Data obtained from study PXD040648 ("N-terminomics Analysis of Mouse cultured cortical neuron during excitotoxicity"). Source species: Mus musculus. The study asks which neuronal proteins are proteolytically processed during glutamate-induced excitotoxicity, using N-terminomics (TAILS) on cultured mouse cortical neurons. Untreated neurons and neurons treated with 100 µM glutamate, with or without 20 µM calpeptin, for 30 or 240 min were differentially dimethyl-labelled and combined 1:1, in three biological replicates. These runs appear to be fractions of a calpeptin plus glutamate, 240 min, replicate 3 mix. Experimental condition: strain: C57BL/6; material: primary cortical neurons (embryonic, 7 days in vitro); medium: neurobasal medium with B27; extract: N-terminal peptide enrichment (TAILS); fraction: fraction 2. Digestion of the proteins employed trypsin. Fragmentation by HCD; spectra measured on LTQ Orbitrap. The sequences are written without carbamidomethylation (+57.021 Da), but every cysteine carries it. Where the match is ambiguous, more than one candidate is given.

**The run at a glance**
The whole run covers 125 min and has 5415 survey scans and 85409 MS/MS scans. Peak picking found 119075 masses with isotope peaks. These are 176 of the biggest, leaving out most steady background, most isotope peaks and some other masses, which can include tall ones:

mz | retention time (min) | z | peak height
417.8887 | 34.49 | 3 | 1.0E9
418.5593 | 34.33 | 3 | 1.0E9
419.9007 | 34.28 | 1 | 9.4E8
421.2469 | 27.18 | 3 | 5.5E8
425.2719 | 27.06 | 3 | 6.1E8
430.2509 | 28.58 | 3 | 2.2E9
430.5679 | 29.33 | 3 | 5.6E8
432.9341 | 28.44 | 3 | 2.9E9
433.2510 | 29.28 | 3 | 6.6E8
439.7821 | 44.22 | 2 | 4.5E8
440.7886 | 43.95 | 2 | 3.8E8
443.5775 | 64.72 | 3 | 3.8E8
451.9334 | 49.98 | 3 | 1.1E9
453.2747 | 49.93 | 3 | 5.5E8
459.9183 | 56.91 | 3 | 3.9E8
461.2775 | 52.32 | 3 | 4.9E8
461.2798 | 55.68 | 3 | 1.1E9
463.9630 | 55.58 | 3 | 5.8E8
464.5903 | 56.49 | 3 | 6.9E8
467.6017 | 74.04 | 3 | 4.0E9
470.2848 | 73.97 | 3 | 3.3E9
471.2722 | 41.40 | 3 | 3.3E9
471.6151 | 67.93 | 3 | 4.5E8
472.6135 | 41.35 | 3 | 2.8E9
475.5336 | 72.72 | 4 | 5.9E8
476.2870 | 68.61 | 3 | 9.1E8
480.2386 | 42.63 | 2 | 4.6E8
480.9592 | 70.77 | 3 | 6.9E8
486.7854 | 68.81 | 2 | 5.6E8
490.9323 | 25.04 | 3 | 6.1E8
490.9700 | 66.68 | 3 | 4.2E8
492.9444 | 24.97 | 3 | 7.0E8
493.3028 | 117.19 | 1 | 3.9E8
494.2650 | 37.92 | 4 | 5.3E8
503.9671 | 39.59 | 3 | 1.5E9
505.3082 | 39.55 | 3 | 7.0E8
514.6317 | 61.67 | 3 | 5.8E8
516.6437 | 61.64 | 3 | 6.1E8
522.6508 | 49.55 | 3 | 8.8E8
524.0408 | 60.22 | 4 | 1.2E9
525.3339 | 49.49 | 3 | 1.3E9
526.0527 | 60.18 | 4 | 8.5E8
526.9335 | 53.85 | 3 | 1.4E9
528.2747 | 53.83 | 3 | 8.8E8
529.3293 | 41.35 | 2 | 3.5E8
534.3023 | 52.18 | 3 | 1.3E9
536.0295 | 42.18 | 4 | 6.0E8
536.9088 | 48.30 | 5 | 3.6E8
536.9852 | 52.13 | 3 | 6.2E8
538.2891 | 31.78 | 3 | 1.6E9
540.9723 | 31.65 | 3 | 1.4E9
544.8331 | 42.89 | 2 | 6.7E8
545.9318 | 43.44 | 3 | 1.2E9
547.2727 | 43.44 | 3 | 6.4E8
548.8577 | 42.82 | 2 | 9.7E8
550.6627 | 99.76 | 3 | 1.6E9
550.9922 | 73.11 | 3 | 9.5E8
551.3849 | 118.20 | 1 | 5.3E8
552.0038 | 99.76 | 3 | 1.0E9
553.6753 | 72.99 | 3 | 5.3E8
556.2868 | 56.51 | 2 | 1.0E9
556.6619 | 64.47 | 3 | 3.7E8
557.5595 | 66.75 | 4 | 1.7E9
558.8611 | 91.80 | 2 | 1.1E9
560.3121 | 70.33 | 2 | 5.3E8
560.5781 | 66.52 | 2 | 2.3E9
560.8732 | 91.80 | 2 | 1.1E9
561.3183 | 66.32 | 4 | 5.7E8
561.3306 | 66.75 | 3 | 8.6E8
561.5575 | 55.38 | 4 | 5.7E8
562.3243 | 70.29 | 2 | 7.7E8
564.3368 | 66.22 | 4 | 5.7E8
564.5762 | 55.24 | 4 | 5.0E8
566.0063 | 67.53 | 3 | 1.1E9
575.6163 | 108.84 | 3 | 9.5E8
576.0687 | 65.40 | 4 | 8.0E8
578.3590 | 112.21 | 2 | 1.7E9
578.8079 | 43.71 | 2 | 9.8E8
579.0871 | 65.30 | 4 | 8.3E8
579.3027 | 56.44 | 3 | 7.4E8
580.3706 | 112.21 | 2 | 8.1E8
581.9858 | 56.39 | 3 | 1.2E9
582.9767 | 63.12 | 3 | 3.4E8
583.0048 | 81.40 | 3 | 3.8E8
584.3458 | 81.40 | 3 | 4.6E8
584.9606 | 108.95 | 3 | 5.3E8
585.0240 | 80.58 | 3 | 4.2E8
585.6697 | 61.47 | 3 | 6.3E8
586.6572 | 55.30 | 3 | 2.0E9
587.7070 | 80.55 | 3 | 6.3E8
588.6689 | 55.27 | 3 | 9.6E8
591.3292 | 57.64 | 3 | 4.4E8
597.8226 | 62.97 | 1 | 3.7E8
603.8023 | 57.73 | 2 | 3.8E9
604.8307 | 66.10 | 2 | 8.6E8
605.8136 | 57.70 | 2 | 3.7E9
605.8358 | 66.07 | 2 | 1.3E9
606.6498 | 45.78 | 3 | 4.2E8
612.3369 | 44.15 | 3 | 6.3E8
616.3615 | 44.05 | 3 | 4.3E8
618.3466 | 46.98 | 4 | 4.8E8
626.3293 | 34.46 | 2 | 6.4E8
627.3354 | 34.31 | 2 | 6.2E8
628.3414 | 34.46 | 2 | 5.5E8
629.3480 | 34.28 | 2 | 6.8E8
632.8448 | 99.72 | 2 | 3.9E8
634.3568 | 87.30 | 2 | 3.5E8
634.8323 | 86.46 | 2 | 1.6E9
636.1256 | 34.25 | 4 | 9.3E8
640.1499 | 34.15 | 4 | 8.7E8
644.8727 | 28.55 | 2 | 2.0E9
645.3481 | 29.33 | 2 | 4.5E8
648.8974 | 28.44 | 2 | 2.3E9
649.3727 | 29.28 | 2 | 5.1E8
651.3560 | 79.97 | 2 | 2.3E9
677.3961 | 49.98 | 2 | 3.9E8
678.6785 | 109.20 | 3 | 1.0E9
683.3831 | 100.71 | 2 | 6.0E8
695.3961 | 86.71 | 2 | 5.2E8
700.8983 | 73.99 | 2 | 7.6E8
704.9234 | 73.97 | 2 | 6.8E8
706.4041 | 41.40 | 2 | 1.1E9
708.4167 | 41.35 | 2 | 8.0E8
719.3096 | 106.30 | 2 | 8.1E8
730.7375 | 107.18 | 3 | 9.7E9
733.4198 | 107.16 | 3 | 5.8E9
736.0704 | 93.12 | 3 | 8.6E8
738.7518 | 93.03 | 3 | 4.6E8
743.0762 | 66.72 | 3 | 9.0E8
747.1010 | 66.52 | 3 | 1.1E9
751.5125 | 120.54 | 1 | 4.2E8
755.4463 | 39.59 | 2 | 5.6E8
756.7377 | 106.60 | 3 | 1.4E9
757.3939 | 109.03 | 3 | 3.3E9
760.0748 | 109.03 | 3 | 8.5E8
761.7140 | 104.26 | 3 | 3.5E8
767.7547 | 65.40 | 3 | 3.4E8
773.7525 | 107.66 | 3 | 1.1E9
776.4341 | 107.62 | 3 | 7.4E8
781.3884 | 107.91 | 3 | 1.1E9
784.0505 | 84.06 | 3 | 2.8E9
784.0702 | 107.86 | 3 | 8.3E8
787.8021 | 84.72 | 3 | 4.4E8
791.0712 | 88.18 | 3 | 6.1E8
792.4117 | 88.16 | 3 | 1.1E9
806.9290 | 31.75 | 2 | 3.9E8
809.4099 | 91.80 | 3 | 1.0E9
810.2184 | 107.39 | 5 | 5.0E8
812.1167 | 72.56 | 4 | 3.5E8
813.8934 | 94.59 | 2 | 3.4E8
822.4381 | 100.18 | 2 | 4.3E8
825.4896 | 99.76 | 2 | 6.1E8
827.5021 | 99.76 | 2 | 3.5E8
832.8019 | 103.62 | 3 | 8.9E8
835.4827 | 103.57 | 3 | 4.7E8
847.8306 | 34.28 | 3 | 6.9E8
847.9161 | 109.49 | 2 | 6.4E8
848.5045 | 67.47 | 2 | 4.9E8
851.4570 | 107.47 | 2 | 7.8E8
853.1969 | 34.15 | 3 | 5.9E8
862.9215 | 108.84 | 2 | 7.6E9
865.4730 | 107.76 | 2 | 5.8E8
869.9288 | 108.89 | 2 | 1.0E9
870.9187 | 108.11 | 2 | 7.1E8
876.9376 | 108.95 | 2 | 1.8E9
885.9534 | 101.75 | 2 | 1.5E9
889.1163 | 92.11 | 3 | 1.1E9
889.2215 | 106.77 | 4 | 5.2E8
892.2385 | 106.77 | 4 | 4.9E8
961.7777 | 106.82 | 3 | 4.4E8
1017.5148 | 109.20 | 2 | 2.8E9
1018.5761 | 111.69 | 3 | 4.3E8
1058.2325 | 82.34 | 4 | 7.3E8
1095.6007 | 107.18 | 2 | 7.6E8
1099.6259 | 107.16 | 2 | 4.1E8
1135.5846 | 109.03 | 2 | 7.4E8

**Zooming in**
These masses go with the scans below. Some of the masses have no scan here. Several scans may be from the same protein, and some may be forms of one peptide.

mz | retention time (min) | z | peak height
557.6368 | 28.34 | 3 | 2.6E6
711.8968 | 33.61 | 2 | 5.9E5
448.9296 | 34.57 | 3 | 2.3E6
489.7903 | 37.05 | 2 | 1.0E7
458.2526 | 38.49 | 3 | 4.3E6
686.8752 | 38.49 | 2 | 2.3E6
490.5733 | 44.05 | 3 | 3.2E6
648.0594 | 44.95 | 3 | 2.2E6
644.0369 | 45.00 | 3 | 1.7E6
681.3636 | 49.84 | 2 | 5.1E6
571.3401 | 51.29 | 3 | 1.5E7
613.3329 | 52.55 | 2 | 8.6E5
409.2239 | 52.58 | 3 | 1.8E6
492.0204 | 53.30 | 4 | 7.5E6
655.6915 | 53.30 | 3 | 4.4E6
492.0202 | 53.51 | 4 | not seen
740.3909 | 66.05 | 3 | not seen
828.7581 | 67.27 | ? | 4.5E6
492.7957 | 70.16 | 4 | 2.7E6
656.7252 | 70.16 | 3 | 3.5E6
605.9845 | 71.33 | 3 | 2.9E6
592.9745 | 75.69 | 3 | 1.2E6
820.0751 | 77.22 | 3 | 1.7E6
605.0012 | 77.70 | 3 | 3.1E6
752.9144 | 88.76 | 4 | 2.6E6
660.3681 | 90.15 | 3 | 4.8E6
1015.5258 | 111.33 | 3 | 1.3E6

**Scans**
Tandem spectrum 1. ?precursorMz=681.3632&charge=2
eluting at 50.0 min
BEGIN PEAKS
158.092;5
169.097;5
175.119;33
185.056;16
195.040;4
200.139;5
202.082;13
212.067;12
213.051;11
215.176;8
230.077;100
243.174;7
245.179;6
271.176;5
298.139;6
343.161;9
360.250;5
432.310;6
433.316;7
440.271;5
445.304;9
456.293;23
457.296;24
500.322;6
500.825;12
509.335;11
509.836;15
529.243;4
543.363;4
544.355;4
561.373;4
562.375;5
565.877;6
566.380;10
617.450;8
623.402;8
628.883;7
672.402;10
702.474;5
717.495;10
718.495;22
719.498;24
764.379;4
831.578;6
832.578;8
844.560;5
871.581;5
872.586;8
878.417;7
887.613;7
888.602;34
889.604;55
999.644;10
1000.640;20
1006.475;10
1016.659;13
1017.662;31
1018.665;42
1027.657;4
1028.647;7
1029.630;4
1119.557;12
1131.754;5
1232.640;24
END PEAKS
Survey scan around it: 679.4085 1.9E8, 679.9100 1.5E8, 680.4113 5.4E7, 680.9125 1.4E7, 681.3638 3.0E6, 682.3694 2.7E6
Likeliest peptide: (me2)-TLIQNCGASTIR [40%]
What each peak is: 158.092 (y_1-NH3); 175.119 (y_1); 215.176 (a_2); 243.174 (b_2); 271.176 (y_2-NH3); 764.379 (y_7); 878.417 (y_8); 1006.475 (y_9); 1119.557 (y_10); 1232.640 (y_11)

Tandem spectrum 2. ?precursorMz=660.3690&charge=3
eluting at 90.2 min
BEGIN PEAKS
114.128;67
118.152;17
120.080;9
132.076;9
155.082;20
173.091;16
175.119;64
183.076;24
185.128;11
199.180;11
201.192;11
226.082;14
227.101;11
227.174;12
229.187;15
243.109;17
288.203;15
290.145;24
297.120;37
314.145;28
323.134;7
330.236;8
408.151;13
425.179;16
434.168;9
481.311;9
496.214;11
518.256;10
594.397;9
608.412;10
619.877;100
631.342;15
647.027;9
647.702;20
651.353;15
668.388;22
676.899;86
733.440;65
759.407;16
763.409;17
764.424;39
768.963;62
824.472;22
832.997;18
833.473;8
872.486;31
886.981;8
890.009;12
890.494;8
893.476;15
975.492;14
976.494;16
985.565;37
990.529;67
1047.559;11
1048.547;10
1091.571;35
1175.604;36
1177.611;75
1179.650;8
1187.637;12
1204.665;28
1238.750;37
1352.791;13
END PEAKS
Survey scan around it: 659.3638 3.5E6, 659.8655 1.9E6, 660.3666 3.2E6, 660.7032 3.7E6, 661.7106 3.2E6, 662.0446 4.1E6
Likeliest peptide: EANQAINPK(me2)LLQLVEDR [90%]
What each peak is: 173.091 (a_2); 175.119 (y_1); 183.076 (b_2-H2O); 185.128 (int AI); 199.180 (int LL-CO); 227.174 (int LL); 243.109 (int NQ); 290.145 (y_2); 297.120 (b_3-H2O); 314.145 (int ANQ); 425.179 (b_4-H2O); 481.311 (int INPK(me2)); 496.214 (b_5-H2O); 518.256 (y_4); 608.412 (int PK(me2)LLQ); 619.877 (y_10++); 631.342 (y_5); 668.388 (y_11-NH3++); 676.899 (y_11++); 733.440 (y_12++); 759.407 (y_6); 768.963 (y_13++); 824.472 (y_14-NH3++); 832.997 (y_14++); 872.486 (y_7); 890.009 (y_15++); 985.565 (y_8); 1238.750 (y_10); 1352.791 (y_11)

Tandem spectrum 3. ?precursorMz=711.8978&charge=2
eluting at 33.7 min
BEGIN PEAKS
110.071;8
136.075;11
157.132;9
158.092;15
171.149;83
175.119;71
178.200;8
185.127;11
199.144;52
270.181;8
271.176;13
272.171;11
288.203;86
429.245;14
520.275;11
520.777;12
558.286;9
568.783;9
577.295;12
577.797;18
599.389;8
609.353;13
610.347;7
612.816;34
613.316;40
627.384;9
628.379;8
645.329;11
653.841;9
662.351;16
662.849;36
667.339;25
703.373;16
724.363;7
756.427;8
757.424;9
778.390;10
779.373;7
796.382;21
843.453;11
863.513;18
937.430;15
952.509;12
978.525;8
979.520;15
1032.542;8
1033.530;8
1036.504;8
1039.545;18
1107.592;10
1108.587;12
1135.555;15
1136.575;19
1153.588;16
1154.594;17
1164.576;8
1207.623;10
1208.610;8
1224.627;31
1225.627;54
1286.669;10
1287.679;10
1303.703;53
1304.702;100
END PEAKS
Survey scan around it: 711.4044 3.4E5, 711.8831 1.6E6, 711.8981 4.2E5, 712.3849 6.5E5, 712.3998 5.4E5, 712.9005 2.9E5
Likeliest peptide: (me2)-GVMINK(me2)DVTHPR [40%]
What each peak is: 110.071 (imm(H)); 157.132 (a_2); 158.092 (y_1-NH3); 175.119 (y_1); 185.127 (b_2); 272.171 (y_2); 429.245 (b_4); 609.353 (y_5); 703.373 (parent-NH3++); 724.363 (y_6)

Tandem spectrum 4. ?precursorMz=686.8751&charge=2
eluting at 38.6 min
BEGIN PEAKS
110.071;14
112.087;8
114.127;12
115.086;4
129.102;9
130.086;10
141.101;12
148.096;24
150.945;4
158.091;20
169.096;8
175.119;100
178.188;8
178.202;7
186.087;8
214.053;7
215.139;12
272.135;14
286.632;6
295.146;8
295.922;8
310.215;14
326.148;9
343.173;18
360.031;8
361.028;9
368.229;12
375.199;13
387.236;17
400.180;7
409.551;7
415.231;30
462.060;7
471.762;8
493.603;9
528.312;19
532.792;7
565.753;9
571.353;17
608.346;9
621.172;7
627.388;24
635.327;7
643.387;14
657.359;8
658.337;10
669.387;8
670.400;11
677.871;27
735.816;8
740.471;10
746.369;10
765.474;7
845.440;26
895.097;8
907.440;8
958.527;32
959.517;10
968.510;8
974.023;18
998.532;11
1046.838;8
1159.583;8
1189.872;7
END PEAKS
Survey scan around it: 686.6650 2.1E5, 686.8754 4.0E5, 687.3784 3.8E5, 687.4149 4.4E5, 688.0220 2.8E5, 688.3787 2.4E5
Likeliest peptide: GSNK(me2)LVIEEAER [85%]
What each peak is: 112.087 (imm(R-NH3)); 158.091 (y_1-NH3); 175.119 (y_1); 375.199 (y_3); 387.236 (a_4); 415.231 (b_4); 528.312 (b_5); 627.388 (b_6); 677.871 (parent-H2O++); 740.471 (b_7); 746.369 (y_6); 845.440 (y_7); 958.527 (y_8)

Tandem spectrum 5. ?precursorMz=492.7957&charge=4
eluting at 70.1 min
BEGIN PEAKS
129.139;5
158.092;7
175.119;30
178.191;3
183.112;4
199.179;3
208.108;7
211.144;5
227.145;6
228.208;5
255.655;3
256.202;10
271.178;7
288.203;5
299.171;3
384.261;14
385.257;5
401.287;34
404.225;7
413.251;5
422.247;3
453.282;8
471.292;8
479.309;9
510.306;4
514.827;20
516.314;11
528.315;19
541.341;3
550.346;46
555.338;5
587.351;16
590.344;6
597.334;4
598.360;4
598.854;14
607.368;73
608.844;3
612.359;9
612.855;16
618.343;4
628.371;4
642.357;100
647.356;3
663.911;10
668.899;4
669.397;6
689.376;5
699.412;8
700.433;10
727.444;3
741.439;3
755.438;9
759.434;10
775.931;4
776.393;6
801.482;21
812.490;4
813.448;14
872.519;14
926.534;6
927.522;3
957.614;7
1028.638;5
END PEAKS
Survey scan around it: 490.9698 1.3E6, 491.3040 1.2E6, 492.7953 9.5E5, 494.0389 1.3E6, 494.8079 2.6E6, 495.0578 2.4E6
Likeliest peptide: K(me2)VQSGNINAAK(me2)TIADIIR [85%]
What each peak is: 129.139 (a_1); 158.092 (y_1-NH3); 175.119 (y_1); 227.145 (b_4-H2O++); 228.208 (a_2); 255.655 (b_5-H2O++); 256.202 (b_2); 271.178 (y_2-NH3); 288.203 (y_2); 299.171 (int INA); 384.261 (b_3); 401.287 (y_3); 413.251 (int NAAK(me2)); 453.282 (b_4-H2O); 471.292 (b_4); 479.309 (y_8++); 510.306 (b_5-H2O); 514.827 (y_9++); 516.314 (y_4); 528.315 (b_5); 541.341 (y_10-H2O++); 550.346 (y_10++); 587.351 (y_5); 598.360 (y_11-H2O++); 598.854 (y_11-NH3++); 607.368 (y_11++); 642.357 (b_6); 663.911 (y_12++); 700.433 (y_6); 727.444 (a_7); 755.438 (b_7); 775.931 (b_15-NH3++); 801.482 (y_7); 957.614 (y_8); 1028.638 (y_9)

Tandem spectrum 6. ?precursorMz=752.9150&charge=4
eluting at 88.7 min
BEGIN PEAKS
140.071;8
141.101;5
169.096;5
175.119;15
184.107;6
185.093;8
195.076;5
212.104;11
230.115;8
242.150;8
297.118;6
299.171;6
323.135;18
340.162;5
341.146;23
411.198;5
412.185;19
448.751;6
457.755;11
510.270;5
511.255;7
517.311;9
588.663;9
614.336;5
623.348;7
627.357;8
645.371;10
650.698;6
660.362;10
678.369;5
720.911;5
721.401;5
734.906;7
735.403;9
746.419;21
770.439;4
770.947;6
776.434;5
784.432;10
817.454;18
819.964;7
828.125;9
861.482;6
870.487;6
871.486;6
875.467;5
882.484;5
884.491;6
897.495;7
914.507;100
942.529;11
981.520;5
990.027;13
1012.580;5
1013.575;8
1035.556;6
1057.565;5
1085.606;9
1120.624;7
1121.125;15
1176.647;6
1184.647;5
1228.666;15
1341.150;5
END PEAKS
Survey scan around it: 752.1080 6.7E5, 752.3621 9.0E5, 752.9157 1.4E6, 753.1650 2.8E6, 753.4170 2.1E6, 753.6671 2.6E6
Likeliest peptide: QTQAVLQAVADK(me2)VK(me2)EDSQVPATQTLQR [85%]
What each peak is: 141.101 (int PA-CO); 169.096 (int PA); 175.119 (y_1); 212.104 (b_2-H2O); 230.115 (b_2); 242.150 (int LQ); 299.171 (int QAV); 340.162 (b_3-H2O); 341.146 (b_3-NH3); 411.198 (b_4-H2O); 412.185 (b_4-NH3); 448.751 (y_8-H2O++); 457.755 (y_8++); 510.270 (b_5-H2O); 511.255 (b_5-NH3); 517.311 (y_4); 623.348 (b_17+++); 627.357 (y_5-H2O); 645.371 (y_5); 746.419 (y_6); 817.454 (y_7); 882.484 (b_16-NH3++); 884.491 (y_24+++); 897.495 (y_8-NH3); 914.507 (y_8); 942.529 (y_16++); 990.027 (b_18-NH3++); 1013.575 (y_9); 1035.556 (y_18++); 1120.624 (y_20++); 1121.125 (y_20++ M+1); 1184.647 (y_21++); 1228.666 (y_11)

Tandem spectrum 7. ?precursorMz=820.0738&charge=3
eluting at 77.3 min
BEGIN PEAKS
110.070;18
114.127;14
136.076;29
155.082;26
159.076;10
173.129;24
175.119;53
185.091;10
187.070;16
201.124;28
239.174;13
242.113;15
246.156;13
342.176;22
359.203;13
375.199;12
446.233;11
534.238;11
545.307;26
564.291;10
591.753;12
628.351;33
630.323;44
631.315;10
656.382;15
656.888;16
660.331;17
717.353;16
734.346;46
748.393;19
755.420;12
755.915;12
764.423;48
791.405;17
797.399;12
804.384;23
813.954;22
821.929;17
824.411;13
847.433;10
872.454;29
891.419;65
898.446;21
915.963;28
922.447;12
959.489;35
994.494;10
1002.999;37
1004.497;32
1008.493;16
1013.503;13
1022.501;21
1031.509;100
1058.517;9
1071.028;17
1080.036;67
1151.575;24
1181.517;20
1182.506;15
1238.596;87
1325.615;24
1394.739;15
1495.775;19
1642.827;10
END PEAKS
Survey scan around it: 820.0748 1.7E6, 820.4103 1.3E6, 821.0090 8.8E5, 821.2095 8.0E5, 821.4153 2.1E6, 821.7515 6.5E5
Likeliest peptide: ADLPGSSSTFTK(me2)SFISSSPSSPSR [90%]
What each peak is: 155.082 (int PG); 159.076 (a_2); 173.129 (int IS-CO); 175.119 (y_1); 185.091 (int SP); 187.070 (b_2); 201.124 (int IS); 242.113 (int PGS); 342.176 (y_3-NH3); 359.203 (y_3); 446.233 (y_4); 630.323 (y_6); 717.353 (y_7); 748.393 (y_14++); 804.384 (y_8); 821.929 (y_15++); 872.454 (y_16++); 891.419 (y_9); 915.963 (y_17++); 959.489 (y_18++); 994.494 (y_19-NH3++); 1002.999 (y_19++); 1004.497 (y_10); 1022.501 (y_20-H2O++); 1031.509 (y_20++); 1071.028 (y_21-H2O++); 1080.036 (y_21++); 1151.575 (y_11); 1238.596 (y_12); 1394.739 (y_13); 1495.775 (y_14); 1642.827 (y_15)

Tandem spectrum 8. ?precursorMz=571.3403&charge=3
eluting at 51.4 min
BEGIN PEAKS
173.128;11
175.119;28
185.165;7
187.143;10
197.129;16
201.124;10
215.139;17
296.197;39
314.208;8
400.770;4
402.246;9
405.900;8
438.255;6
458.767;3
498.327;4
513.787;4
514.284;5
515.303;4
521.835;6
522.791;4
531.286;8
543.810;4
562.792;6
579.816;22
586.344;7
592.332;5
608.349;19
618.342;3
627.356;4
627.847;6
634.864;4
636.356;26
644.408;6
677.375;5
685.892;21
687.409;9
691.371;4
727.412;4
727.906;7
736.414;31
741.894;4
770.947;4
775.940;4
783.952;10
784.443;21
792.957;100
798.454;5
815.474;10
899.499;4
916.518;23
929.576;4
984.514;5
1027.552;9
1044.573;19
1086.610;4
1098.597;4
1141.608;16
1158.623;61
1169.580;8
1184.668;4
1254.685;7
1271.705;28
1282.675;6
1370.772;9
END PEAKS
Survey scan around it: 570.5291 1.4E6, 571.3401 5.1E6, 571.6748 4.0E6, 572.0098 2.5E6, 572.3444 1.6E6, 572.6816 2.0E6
Likeliest peptide: (me2)-VLTVINQTQK(me2)ENLR [90%]
What each peak is: 173.128 (int TV-CO); 175.119 (y_1); 187.143 (int LT-CO); 197.129 (int LT-H2O); 201.124 (int TV); 215.139 (int LT); 296.197 (int LTV-H2O); 314.208 (int LTV); 402.246 (y_3); 458.767 (y_7++); 513.787 (y_8-H2O++); 514.284 (y_8-NH3++); 522.791 (y_8++); 531.286 (y_4); 579.816 (y_9++); 627.356 (y_10-H2O++); 627.847 (y_10-NH3++); 636.356 (y_10++); 677.375 (y_11-NH3++); 685.892 (y_11++); 687.409 (y_5); 727.412 (y_12-H2O++); 727.906 (y_12-NH3++); 736.414 (y_12++); 783.952 (y_13-H2O++); 784.443 (y_13-NH3++); 792.957 (y_13++); 798.454 (y_6-NH3); 815.474 (y_6); 899.499 (y_7-NH3); 916.518 (y_7); 1027.552 (y_8-NH3); 1044.573 (y_8); 1158.623 (y_9); 1254.685 (y_10-NH3); 1271.705 (y_10); 1370.772 (y_11)

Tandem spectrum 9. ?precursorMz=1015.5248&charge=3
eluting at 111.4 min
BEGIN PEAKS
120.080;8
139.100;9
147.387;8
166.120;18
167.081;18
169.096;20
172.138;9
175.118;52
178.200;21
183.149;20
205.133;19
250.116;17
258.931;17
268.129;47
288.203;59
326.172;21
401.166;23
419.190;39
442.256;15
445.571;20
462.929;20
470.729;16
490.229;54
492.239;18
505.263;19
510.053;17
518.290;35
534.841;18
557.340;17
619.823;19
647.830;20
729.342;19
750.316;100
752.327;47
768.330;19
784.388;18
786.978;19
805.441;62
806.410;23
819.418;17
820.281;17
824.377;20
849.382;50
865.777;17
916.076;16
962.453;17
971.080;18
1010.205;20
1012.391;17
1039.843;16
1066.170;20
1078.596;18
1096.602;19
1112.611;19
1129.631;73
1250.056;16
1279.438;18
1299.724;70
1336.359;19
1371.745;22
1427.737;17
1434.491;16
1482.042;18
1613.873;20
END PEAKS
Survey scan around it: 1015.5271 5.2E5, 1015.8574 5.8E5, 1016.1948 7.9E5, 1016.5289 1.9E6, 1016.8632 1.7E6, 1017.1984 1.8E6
Likeliest peptide: none found

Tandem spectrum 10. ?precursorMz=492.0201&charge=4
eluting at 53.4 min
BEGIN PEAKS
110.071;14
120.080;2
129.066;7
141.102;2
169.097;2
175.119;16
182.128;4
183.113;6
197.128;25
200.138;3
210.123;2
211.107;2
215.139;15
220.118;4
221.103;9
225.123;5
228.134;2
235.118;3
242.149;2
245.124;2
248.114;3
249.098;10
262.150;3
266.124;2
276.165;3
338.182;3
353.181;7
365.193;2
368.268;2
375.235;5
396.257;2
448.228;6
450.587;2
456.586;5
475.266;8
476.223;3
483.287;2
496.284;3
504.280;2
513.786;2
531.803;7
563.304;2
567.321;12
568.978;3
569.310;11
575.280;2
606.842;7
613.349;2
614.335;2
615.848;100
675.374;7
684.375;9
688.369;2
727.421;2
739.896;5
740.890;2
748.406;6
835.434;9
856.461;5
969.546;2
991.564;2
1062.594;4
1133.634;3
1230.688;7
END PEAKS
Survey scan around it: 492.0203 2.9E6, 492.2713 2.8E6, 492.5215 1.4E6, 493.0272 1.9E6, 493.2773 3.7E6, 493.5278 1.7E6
Likeliest peptide: EIQVQHPAAK(me2)SMIEISR [90%]
What each peak is: 110.071 (imm(H)); 141.102 (int PA-CO); 169.097 (int PA); 175.119 (y_1); 200.138 (int QV-CO); 215.139 (a_2); 225.123 (b_2-H2O); 228.134 (int QV); 235.118 (int HP); 242.149 (int IQ); 245.124 (y_2-NH3); 262.150 (y_2); 266.124 (int QH); 353.181 (b_3-H2O); 365.193 (int VQH); 375.235 (y_3); 456.586 (y_12+++); 496.284 (y_8++); 504.280 (y_4); 531.803 (y_9++); 567.321 (y_10++); 606.842 (y_11-H2O++); 614.335 (int PAAK(me2)SM); 615.848 (y_11++); 675.374 (y_12-H2O++); 684.375 (y_12++); 739.896 (y_13-NH3++); 748.406 (y_6); 835.434 (y_7); 991.564 (y_8); 1062.594 (y_9); 1133.634 (y_10); 1230.688 (y_11)

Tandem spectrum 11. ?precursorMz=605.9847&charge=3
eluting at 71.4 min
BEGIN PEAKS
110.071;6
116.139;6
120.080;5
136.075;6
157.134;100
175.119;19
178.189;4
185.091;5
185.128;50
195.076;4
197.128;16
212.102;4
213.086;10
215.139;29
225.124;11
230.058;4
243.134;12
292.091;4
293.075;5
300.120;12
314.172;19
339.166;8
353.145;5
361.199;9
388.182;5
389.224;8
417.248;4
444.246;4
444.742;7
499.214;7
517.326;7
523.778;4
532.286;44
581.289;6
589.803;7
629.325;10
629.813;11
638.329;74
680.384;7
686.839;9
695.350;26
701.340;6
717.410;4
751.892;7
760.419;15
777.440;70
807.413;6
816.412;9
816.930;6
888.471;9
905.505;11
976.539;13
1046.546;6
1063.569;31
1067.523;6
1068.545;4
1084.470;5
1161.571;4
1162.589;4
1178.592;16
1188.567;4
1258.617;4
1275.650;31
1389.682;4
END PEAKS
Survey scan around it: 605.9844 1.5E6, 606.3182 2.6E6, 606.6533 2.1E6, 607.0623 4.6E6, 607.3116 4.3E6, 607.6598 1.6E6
Likeliest peptide: AIEINPDSAQPYK(me2)WR [90%]
What each peak is: 136.075 (imm(Y)); 157.134 (a_2); 175.119 (y_1); 185.091 (int PD-CO); 185.128 (b_2); 212.102 (int NP); 213.086 (int PD); 215.139 (int IE-CO); 225.124 (int IE-H2O); 243.134 (int IE); 300.120 (int PDS); 314.172 (b_3); 361.199 (y_2); 389.224 (y_5++); 417.248 (int PYK(me2)); 444.742 (y_6-NH3++); 499.214 (int PDSAQ); 517.326 (y_3); 523.778 (y_8-NH3++); 532.286 (y_8++); 581.289 (y_9-NH3++); 589.803 (y_9++); 629.325 (y_10-H2O++); 629.813 (y_10-NH3++); 638.329 (y_10++); 680.384 (y_4); 686.839 (y_11-NH3++); 695.350 (y_11++); 751.892 (y_12++); 760.419 (y_5-NH3); 777.440 (y_5); 807.413 (y_13-H2O++); 816.412 (y_13++); 888.471 (y_6-NH3); 905.505 (y_6); 976.539 (y_7); 1046.546 (y_8-NH3); 1063.569 (y_8); 1161.571 (y_9-NH3); 1178.592 (y_9); 1258.617 (y_10-NH3); 1275.650 (y_10); 1389.682 (y_11)

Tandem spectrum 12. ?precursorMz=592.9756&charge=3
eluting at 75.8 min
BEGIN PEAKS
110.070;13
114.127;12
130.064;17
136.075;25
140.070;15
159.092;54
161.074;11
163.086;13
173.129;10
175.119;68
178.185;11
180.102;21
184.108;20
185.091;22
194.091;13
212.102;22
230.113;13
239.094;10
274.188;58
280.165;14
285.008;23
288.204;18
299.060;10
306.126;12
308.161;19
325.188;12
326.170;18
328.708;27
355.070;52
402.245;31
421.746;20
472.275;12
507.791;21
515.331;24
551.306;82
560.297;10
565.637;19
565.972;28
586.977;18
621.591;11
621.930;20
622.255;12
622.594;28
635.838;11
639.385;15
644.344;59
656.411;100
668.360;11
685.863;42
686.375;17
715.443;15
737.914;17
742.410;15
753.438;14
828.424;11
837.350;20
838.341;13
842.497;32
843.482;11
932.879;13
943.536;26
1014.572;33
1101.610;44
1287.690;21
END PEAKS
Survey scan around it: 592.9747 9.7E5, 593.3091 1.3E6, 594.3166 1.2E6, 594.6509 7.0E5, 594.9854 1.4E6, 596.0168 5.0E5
Likeliest peptide: QTLM(ox)WSATWPK(me2)EVR [85%]
What each peak is: 159.092 (imm(W)); 175.119 (y_1); 212.102 (b_2-H2O); 230.113 (b_2); 274.188 (y_2); 325.188 (b_3-H2O); 326.170 (b_3-NH3); 328.708 (y_5++); 421.746 (y_6++); 472.275 (y_7++); 507.791 (y_8++); 551.306 (y_9++); 586.977 (parent-H2O+++); 635.838 (y_10-NH3++); 639.385 (y_5-NH3); 644.344 (y_10++); 656.411 (y_5); 842.497 (y_6); 943.536 (y_7); 1014.572 (y_8); 1101.610 (y_9); 1287.690 (y_10)

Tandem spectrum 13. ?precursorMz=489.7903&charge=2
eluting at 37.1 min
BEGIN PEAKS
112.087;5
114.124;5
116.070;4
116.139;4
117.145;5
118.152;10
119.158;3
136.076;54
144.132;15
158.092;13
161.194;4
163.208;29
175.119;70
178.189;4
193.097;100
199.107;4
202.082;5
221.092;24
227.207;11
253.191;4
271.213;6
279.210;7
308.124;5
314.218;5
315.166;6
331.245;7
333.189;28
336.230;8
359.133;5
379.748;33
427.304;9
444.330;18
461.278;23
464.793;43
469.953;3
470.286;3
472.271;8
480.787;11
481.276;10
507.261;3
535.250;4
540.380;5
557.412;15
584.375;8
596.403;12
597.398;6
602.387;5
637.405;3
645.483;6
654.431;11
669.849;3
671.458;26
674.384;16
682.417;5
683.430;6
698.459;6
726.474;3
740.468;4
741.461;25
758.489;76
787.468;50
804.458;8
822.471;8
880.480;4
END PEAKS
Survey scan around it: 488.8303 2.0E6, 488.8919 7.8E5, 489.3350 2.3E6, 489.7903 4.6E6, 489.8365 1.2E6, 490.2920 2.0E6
Likeliest peptide: GYSNLLK(me2)R [90%]
What each peak is: 112.087 (imm(R-NH3)); 136.076 (imm(Y)); 158.092 (y_1-NH3); 175.119 (y_1); 193.097 (a_2); 202.082 (int SN); 221.092 (b_2); 279.210 (y_4++); 308.124 (b_3); 314.218 (y_2-NH3); 315.166 (int SNL); 331.245 (y_2); 336.230 (y_5++); 379.748 (y_6++); 427.304 (y_3-NH3); 444.330 (y_3); 461.278 (y_7++); 480.787 (parent-H2O++); 481.276 (parent-NH3++); 535.250 (b_5); 557.412 (y_4); 654.431 (y_5-NH3); 671.458 (y_5); 741.461 (y_6-NH3); 758.489 (y_6); 804.458 (b_7)

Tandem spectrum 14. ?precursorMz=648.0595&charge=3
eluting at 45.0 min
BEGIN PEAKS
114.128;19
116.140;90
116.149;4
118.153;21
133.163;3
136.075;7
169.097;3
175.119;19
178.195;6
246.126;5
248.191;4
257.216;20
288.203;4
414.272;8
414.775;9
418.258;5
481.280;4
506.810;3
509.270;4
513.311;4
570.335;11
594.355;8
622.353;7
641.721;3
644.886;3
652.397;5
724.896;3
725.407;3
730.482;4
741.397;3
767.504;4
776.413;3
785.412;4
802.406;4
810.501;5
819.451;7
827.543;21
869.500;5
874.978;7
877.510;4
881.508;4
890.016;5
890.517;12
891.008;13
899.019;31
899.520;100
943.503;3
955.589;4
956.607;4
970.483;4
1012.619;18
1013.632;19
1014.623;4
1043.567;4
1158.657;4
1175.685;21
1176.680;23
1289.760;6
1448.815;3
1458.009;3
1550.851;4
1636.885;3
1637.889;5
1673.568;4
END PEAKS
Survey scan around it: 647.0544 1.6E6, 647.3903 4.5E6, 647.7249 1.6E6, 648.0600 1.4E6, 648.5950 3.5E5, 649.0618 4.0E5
Likeliest peptide: (me2+4)-LK(me2+4)STCIYGGAPK(me2+4)GPQIR [90%]
What each peak is: 118.153 (a_1); 136.075 (imm(Y)); 175.119 (y_1); 288.203 (y_2); 414.272 (y_7++); 506.810 (y_10++); 509.270 (int K(me2+4)STC); 513.311 (y_4); 570.335 (y_5); 644.886 (y_12++); 724.896 (y_13++); 730.482 (y_6); 767.504 (b_6); 810.501 (y_7-NH3); 827.543 (y_7); 890.016 (y_16-H2O++); 890.517 (y_16-NH3++); 899.019 (y_16++); 955.589 (y_9); 1012.619 (y_10); 1158.657 (y_11-NH3); 1175.685 (y_11); 1176.680 (y_11 M+1); 1448.815 (y_13); 1636.885 (y_15); 1637.889 (y_15 M+1)

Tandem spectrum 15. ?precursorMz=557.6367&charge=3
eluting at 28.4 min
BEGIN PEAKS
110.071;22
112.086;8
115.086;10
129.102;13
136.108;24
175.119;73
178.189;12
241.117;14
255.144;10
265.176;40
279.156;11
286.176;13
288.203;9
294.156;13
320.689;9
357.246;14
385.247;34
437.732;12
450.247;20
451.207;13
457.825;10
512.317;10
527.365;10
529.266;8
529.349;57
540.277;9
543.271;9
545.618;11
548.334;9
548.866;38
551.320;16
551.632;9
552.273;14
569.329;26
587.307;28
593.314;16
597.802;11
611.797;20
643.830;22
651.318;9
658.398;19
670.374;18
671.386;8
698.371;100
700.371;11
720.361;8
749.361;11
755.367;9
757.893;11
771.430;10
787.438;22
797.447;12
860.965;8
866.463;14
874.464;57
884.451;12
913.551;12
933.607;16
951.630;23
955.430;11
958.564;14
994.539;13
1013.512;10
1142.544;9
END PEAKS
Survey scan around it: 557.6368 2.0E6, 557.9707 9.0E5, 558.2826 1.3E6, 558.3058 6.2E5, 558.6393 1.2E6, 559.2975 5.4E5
Likeliest peptide: K(me2)EVPSEVSEEPTK(me2)R [80%] or (me2)-KEVPSEVSEEPTK(me2)R [5%]
The doubt is over which residue is modified.
What each peak is (first sequence): 112.086 (imm(R-NH3)); 175.119 (y_1); 265.176 (y_4++); 286.176 (b_2); 320.689 (y_5-H2O++); 357.246 (a_3); 385.247 (b_3); 437.732 (y_7++); 512.317 (y_4-NH3); 529.349 (y_4); 543.271 (y_9-NH3++); 551.320 (b_5-H2O); 551.632 (parent-H2O+++); 569.329 (b_5); 611.797 (b_11-NH3++); 643.830 (y_11++); 658.398 (y_5); 670.374 (a_6); 698.371 (b_6); 749.361 (y_13-NH3++); 757.893 (y_13++); 787.438 (y_6); 797.447 (b_7); 866.463 (b_8-H2O); 874.464 (y_7); 1013.512 (b_9); 1142.544 (b_10)

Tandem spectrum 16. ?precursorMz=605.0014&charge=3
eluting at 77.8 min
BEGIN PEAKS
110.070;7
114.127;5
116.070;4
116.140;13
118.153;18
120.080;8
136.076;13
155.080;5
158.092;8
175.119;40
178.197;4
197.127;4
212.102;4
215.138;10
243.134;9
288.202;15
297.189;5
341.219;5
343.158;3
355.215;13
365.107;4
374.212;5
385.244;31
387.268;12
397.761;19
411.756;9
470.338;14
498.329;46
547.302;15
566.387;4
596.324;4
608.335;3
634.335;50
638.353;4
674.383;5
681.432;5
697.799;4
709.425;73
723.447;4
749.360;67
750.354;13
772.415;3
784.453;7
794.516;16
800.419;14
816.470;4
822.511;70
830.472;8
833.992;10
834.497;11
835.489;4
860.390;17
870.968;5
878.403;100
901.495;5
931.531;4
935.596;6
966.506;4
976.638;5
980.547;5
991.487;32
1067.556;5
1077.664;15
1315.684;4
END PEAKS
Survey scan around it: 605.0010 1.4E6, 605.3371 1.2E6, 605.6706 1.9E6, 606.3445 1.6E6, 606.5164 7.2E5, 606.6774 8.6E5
Likeliest peptide: VE(me)K(me)IPGGIIEDSCVLR [90%]
What each peak is: 155.080 (int PG); 158.092 (y_1-NH3); 175.119 (y_1); 212.102 (int PGG); 215.138 (a_2); 243.134 (b_2); 288.202 (y_2); 341.219 (int GGII); 355.215 (b_7++); 385.244 (b_3); 387.268 (y_3); 411.756 (b_8++); 498.329 (b_4); 547.302 (y_4); 634.335 (y_5); 681.432 (a_7); 709.425 (b_7); 749.360 (y_6); 794.516 (a_8); 822.511 (b_8); 860.390 (y_7-H2O); 878.403 (y_7); 935.596 (b_9); 991.487 (y_8); 1315.684 (y_12)

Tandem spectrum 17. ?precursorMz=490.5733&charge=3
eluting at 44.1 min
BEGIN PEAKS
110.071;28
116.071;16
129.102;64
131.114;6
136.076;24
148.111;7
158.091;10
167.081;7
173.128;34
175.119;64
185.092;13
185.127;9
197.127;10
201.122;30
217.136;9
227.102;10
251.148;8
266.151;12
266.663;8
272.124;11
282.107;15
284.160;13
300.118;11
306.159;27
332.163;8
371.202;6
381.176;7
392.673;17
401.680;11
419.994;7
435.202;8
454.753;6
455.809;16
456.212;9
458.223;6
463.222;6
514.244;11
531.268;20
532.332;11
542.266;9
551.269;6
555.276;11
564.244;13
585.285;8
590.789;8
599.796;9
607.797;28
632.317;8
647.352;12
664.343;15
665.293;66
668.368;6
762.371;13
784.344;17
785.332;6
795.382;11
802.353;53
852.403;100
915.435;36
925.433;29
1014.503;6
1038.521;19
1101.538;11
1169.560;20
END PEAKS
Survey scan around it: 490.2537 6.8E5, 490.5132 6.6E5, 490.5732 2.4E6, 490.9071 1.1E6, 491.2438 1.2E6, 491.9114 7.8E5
Likeliest peptide: (me2)-QDPSVLHTEEMR [90%]
What each peak is: 110.071 (imm(H)); 129.102 (a_1); 158.091 (y_1-NH3); 167.081 (int PS-H2O); 175.119 (y_1); 185.092 (int PS); 251.148 (int LH); 266.151 (int PSV-H2O); 272.124 (b_2); 282.107 (int DPS-H2O); 284.160 (int PSV); 300.118 (int DPS); 306.159 (y_2); 392.673 (y_6-H2O++); 401.680 (y_6++); 435.202 (y_3); 456.212 (b_4); 458.223 (y_7++); 542.266 (y_9-H2O++); 551.269 (y_9++); 555.276 (b_5); 564.244 (y_4); 590.789 (y_10-H2O++); 599.796 (y_10++); 665.293 (y_5); 668.368 (b_6); 784.344 (y_6-H2O); 785.332 (y_6-NH3); 802.353 (y_6); 915.435 (y_7); 1014.503 (y_8); 1101.538 (y_9)

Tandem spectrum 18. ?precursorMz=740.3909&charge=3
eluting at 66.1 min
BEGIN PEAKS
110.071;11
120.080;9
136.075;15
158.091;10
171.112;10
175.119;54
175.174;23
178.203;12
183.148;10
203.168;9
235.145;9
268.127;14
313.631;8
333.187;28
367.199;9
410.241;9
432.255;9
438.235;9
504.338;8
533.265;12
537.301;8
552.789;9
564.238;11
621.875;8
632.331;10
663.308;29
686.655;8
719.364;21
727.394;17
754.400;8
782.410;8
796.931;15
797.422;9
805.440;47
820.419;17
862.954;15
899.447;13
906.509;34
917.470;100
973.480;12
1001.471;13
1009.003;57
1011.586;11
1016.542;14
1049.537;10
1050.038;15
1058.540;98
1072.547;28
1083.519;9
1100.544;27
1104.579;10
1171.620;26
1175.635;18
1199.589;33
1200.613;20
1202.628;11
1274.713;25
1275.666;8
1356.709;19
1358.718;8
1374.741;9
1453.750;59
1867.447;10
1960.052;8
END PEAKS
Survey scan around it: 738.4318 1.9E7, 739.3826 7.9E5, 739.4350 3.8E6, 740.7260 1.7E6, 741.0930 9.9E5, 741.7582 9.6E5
Likeliest peptide: (me2+4)-AVYEDRPPGSVVPTSVAEASR [90%]
What each peak is: 136.075 (imm(Y)); 158.091 (y_1-NH3); 171.112 (int VA); 175.119 (y_1); 175.174 (a_2); 203.168 (b_2); 333.187 (y_3); 438.235 (int PPGSV); 533.265 (y_5); 537.301 (int PPGSVV); 552.789 (b_10++); 564.238 (int YEDR); 632.331 (y_6); 719.364 (y_7); 727.394 (y_15++); 796.931 (y_16-NH3++); 805.440 (y_16++); 820.419 (y_8); 862.954 (y_17++); 899.447 (y_9-H2O); 917.470 (y_9); 1009.003 (y_19++); 1016.542 (y_10); 1049.537 (y_20-H2O++); 1050.038 (y_20-NH3++); 1058.540 (y_20++); 1104.579 (b_10); 1202.628 (y_12); 1356.709 (y_14); 1453.750 (y_15)

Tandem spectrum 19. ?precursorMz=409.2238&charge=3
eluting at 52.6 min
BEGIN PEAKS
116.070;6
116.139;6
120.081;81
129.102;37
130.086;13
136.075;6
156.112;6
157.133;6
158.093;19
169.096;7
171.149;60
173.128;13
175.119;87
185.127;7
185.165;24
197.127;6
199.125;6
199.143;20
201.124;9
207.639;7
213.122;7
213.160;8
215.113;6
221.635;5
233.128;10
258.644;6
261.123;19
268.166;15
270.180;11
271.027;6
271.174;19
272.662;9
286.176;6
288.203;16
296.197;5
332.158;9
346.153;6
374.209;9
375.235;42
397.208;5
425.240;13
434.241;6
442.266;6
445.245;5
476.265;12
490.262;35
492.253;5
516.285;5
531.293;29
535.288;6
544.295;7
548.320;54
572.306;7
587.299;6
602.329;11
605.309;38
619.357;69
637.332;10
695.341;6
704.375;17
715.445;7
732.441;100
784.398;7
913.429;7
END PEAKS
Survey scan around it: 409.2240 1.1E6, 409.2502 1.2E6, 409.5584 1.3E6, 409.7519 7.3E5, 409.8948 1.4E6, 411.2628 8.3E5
Likeliest peptide: (me2)-QK(me2)EFFDSIR [90%]
What each peak is: 120.081 (imm(F)); 129.102 (a_1); 158.093 (y_1-NH3); 175.119 (y_1); 213.122 (b_3-NH3++); 221.635 (b_3++); 271.174 (y_2-NH3); 288.203 (y_2); 296.197 (b_2-NH3); 375.235 (y_3); 425.240 (b_3-NH3); 442.266 (b_3); 490.262 (y_4); 535.288 (y_8++); 572.306 (b_4-NH3); 637.332 (y_5); 784.398 (y_6)

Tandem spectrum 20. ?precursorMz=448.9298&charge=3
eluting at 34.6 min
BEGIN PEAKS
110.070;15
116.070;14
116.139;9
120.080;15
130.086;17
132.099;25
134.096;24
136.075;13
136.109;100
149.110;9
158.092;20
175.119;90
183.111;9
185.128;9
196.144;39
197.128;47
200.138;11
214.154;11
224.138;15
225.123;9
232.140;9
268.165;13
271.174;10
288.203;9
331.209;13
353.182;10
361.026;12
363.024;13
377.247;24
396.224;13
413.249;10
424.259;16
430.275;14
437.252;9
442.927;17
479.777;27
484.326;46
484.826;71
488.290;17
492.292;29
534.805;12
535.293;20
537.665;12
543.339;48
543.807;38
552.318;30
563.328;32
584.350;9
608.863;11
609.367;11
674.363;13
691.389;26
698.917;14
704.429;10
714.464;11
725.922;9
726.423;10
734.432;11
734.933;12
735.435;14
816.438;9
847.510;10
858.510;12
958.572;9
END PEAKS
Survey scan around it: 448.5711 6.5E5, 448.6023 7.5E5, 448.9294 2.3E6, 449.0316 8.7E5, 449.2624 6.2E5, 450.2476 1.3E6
Likeliest peptide: QLQQK(me2)QAGFIR [90%]
What each peak is: 120.080 (imm(F)); 158.092 (y_1-NH3); 175.119 (y_1); 214.154 (a_2); 224.138 (b_2-H2O); 225.123 (b_2-NH3); 271.174 (y_2-NH3); 288.203 (y_2); 353.182 (b_3-NH3); 413.249 (int QQK(me2)); 424.259 (y_7++); 442.927 (parent-H2O+++); 479.777 (y_8-NH3++); 488.290 (y_8++); 492.292 (y_4); 543.807 (y_9-NH3++); 552.318 (y_9++); 563.328 (y_5); 608.863 (y_10++); 609.367 (y_10++ M+1); 674.363 (y_6-NH3); 691.389 (y_6); 847.510 (y_7)

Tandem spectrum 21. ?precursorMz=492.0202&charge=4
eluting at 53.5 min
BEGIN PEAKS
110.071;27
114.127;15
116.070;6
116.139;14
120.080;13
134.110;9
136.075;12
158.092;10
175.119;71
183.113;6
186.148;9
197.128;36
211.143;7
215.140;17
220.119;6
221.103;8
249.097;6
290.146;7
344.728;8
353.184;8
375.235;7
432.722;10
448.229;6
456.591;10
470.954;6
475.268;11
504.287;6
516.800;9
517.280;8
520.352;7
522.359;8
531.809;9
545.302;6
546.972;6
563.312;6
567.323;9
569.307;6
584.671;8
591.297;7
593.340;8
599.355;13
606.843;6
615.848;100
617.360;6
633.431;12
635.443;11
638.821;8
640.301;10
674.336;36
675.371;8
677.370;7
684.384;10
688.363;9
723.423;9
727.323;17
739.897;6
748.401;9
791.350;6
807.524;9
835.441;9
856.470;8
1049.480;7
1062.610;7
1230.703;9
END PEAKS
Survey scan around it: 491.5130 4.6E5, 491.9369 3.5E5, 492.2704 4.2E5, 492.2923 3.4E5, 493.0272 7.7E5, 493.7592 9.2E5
The same precursor as scan 10 and at about the same time. Shared peaks include scan 10's y_7, y_9, y_9++, y_10++, y_11, y_11++, y_12++ and y_12+++.
Likeliest peptide: EIQVQHPAAK(me2)SMIEISR [85%]
What each peak is: 110.071 (imm(H)); 158.092 (y_1-NH3); 175.119 (y_1); 215.140 (a_2); 353.184 (b_3-H2O); 375.235 (y_3); 456.591 (y_12+++); 504.287 (y_4); 531.809 (y_9++); 567.323 (y_10++); 599.355 (y_5-H2O); 606.843 (y_11-H2O++); 615.848 (y_11++); 617.360 (y_5); 675.371 (y_12-H2O++); 684.384 (y_12++); 739.897 (y_13-NH3++); 748.401 (y_6); 835.441 (y_7); 1062.610 (y_9); 1230.703 (y_11)

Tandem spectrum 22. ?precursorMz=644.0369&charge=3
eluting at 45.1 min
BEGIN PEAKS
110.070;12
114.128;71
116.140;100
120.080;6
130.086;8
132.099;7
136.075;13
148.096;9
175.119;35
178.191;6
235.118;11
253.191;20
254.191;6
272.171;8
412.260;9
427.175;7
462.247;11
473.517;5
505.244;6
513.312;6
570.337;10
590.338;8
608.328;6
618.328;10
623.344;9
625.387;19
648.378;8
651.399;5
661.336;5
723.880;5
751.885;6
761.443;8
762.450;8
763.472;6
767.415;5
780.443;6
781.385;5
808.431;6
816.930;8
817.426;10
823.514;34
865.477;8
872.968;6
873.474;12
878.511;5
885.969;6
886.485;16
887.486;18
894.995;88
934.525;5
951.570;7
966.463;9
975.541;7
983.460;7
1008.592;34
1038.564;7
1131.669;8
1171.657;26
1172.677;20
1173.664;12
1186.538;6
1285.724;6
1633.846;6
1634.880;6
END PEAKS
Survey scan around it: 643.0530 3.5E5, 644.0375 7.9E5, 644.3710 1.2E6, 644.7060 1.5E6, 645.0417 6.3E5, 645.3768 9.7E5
Relative to scan 14, this peptide measures about 12.07 Da lighter. Shared peaks include scan 14's y_1, y_4 and y_5.
Likeliest peptide: (me2)-LK(me2)STCIYGGAPK(me2)GPQIR [90%]
What each peak is: 114.128 (a_1); 136.075 (imm(Y)); 175.119 (y_1); 412.260 (y_7++); 505.244 (int K(me2)STC); 513.312 (y_4); 570.337 (y_5); 816.930 (y_15++); 817.426 (y_15++ M+1); 823.514 (y_7); 886.485 (y_16-NH3++); 894.995 (y_16++); 951.570 (y_9); 1008.592 (y_10); 1171.657 (y_11)

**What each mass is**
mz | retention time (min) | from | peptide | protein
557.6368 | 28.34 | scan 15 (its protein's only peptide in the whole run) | K(me2)EVPSEVSEEPTK(me2)R (site uncertain) | Uri1 (rests on one peptide)
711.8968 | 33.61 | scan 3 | (me2)-GVMINK(me2)DVTHPR (only a guess) | Cct3, if the peptide is right
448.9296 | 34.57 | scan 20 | QLQQK(me2)QAGFIR | Lrrfip1 (or a close relative)
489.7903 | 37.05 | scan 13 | GYSNLLK(me2)R | Ddx5
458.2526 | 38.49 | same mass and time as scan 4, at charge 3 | GSNK(me2)LVIEEAER | Cct4
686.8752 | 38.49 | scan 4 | GSNK(me2)LVIEEAER | Cct4
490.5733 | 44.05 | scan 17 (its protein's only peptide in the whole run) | (me2)-QDPSVLHTEEMR | St13 (rests on one peptide)
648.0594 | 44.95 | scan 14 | (me2+4)-LK(me2+4)STCIYGGAPK(me2+4)GPQIR | Ddx5 (or a close relative)
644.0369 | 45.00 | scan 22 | (me2)-LK(me2)STCIYGGAPK(me2)GPQIR | Ddx5 (or a close relative)
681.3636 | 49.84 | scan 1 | (me2)-TLIQNCGASTIR (only a guess) | Cct3, if the peptide is right
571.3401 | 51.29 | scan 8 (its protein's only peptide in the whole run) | (me2)-VLTVINQTQK(me2)ENLR | Rpl35 (rests on one peptide)
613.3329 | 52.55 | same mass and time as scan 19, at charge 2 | (me2)-QK(me2)EFFDSIR | Lrrfip1 (or a close relative)
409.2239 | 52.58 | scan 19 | (me2)-QK(me2)EFFDSIR | Lrrfip1 (or a close relative)
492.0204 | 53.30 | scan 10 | EIQVQHPAAK(me2)SMIEISR | Cct3
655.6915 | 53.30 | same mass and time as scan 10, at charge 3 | EIQVQHPAAK(me2)SMIEISR | Cct3
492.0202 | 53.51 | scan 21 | EIQVQHPAAK(me2)SMIEISR | Cct3
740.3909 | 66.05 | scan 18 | (me2+4)-AVYEDRPPGSVVPTSVAEASR | Wdr13
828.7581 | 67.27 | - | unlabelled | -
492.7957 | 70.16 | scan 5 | K(me2)VQSGNINAAK(me2)TIADIIR | Cct3
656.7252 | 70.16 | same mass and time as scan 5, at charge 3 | K(me2)VQSGNINAAK(me2)TIADIIR | Cct3
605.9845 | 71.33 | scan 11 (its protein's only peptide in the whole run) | AIEINPDSAQPYK(me2)WR | St13 (rests on one peptide)
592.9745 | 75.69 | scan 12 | QTLM(ox)WSATWPK(me2)EVR | Ddx5 (or a close relative)
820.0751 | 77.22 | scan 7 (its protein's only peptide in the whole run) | ADLPGSSSTFTK(me2)SFISSSPSSPSR | Sorbs2 (rests on one peptide)
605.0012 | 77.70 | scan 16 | VE(me)K(me)IPGGIIEDSCVLR | Cct3
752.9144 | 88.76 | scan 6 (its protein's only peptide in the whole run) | QTQAVLQAVADK(me2)VK(me2)EDSQVPATQTLQR | Akap12 (rests on one peptide)
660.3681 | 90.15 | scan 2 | EANQAINPK(me2)LLQLVEDR | Ddx5
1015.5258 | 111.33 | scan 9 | unlabelled | -

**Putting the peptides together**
- Scans 2, 12, 13, 14 and 22: 4 peptides of Probable ATP-dependent RNA helicase DDX5 (Ddx5, Q61656). These scans cover residues 196-212, 274-287, 462-478 and 517-524 of its 614 residues. 2 of the peptides could also come from a close relative.
- Scans 5, 10, 16 and 21: 3 peptides of T-complex protein 1 subunit gamma (Cct3, P80318). These scans cover residues 21-38, 69-85 and 201-216 of its 545 residues. Scans 1 and 3 may belong here too.
- Scans 11 and 17: 2 peptides of Hsc70-interacting protein (St13, Q99L47). These scans cover residues 18-29 and 173-187 of its 371 residues.
- Scans 19 and 20: 2 peptides of Isoform 2 of Leucine-rich repeat flightless-interacting protein 1 (Lrrfip1, Q3UZ39-2). These scans cover residues 369-379 and 401-409 of its 628 residues. Each could also come from a close relative.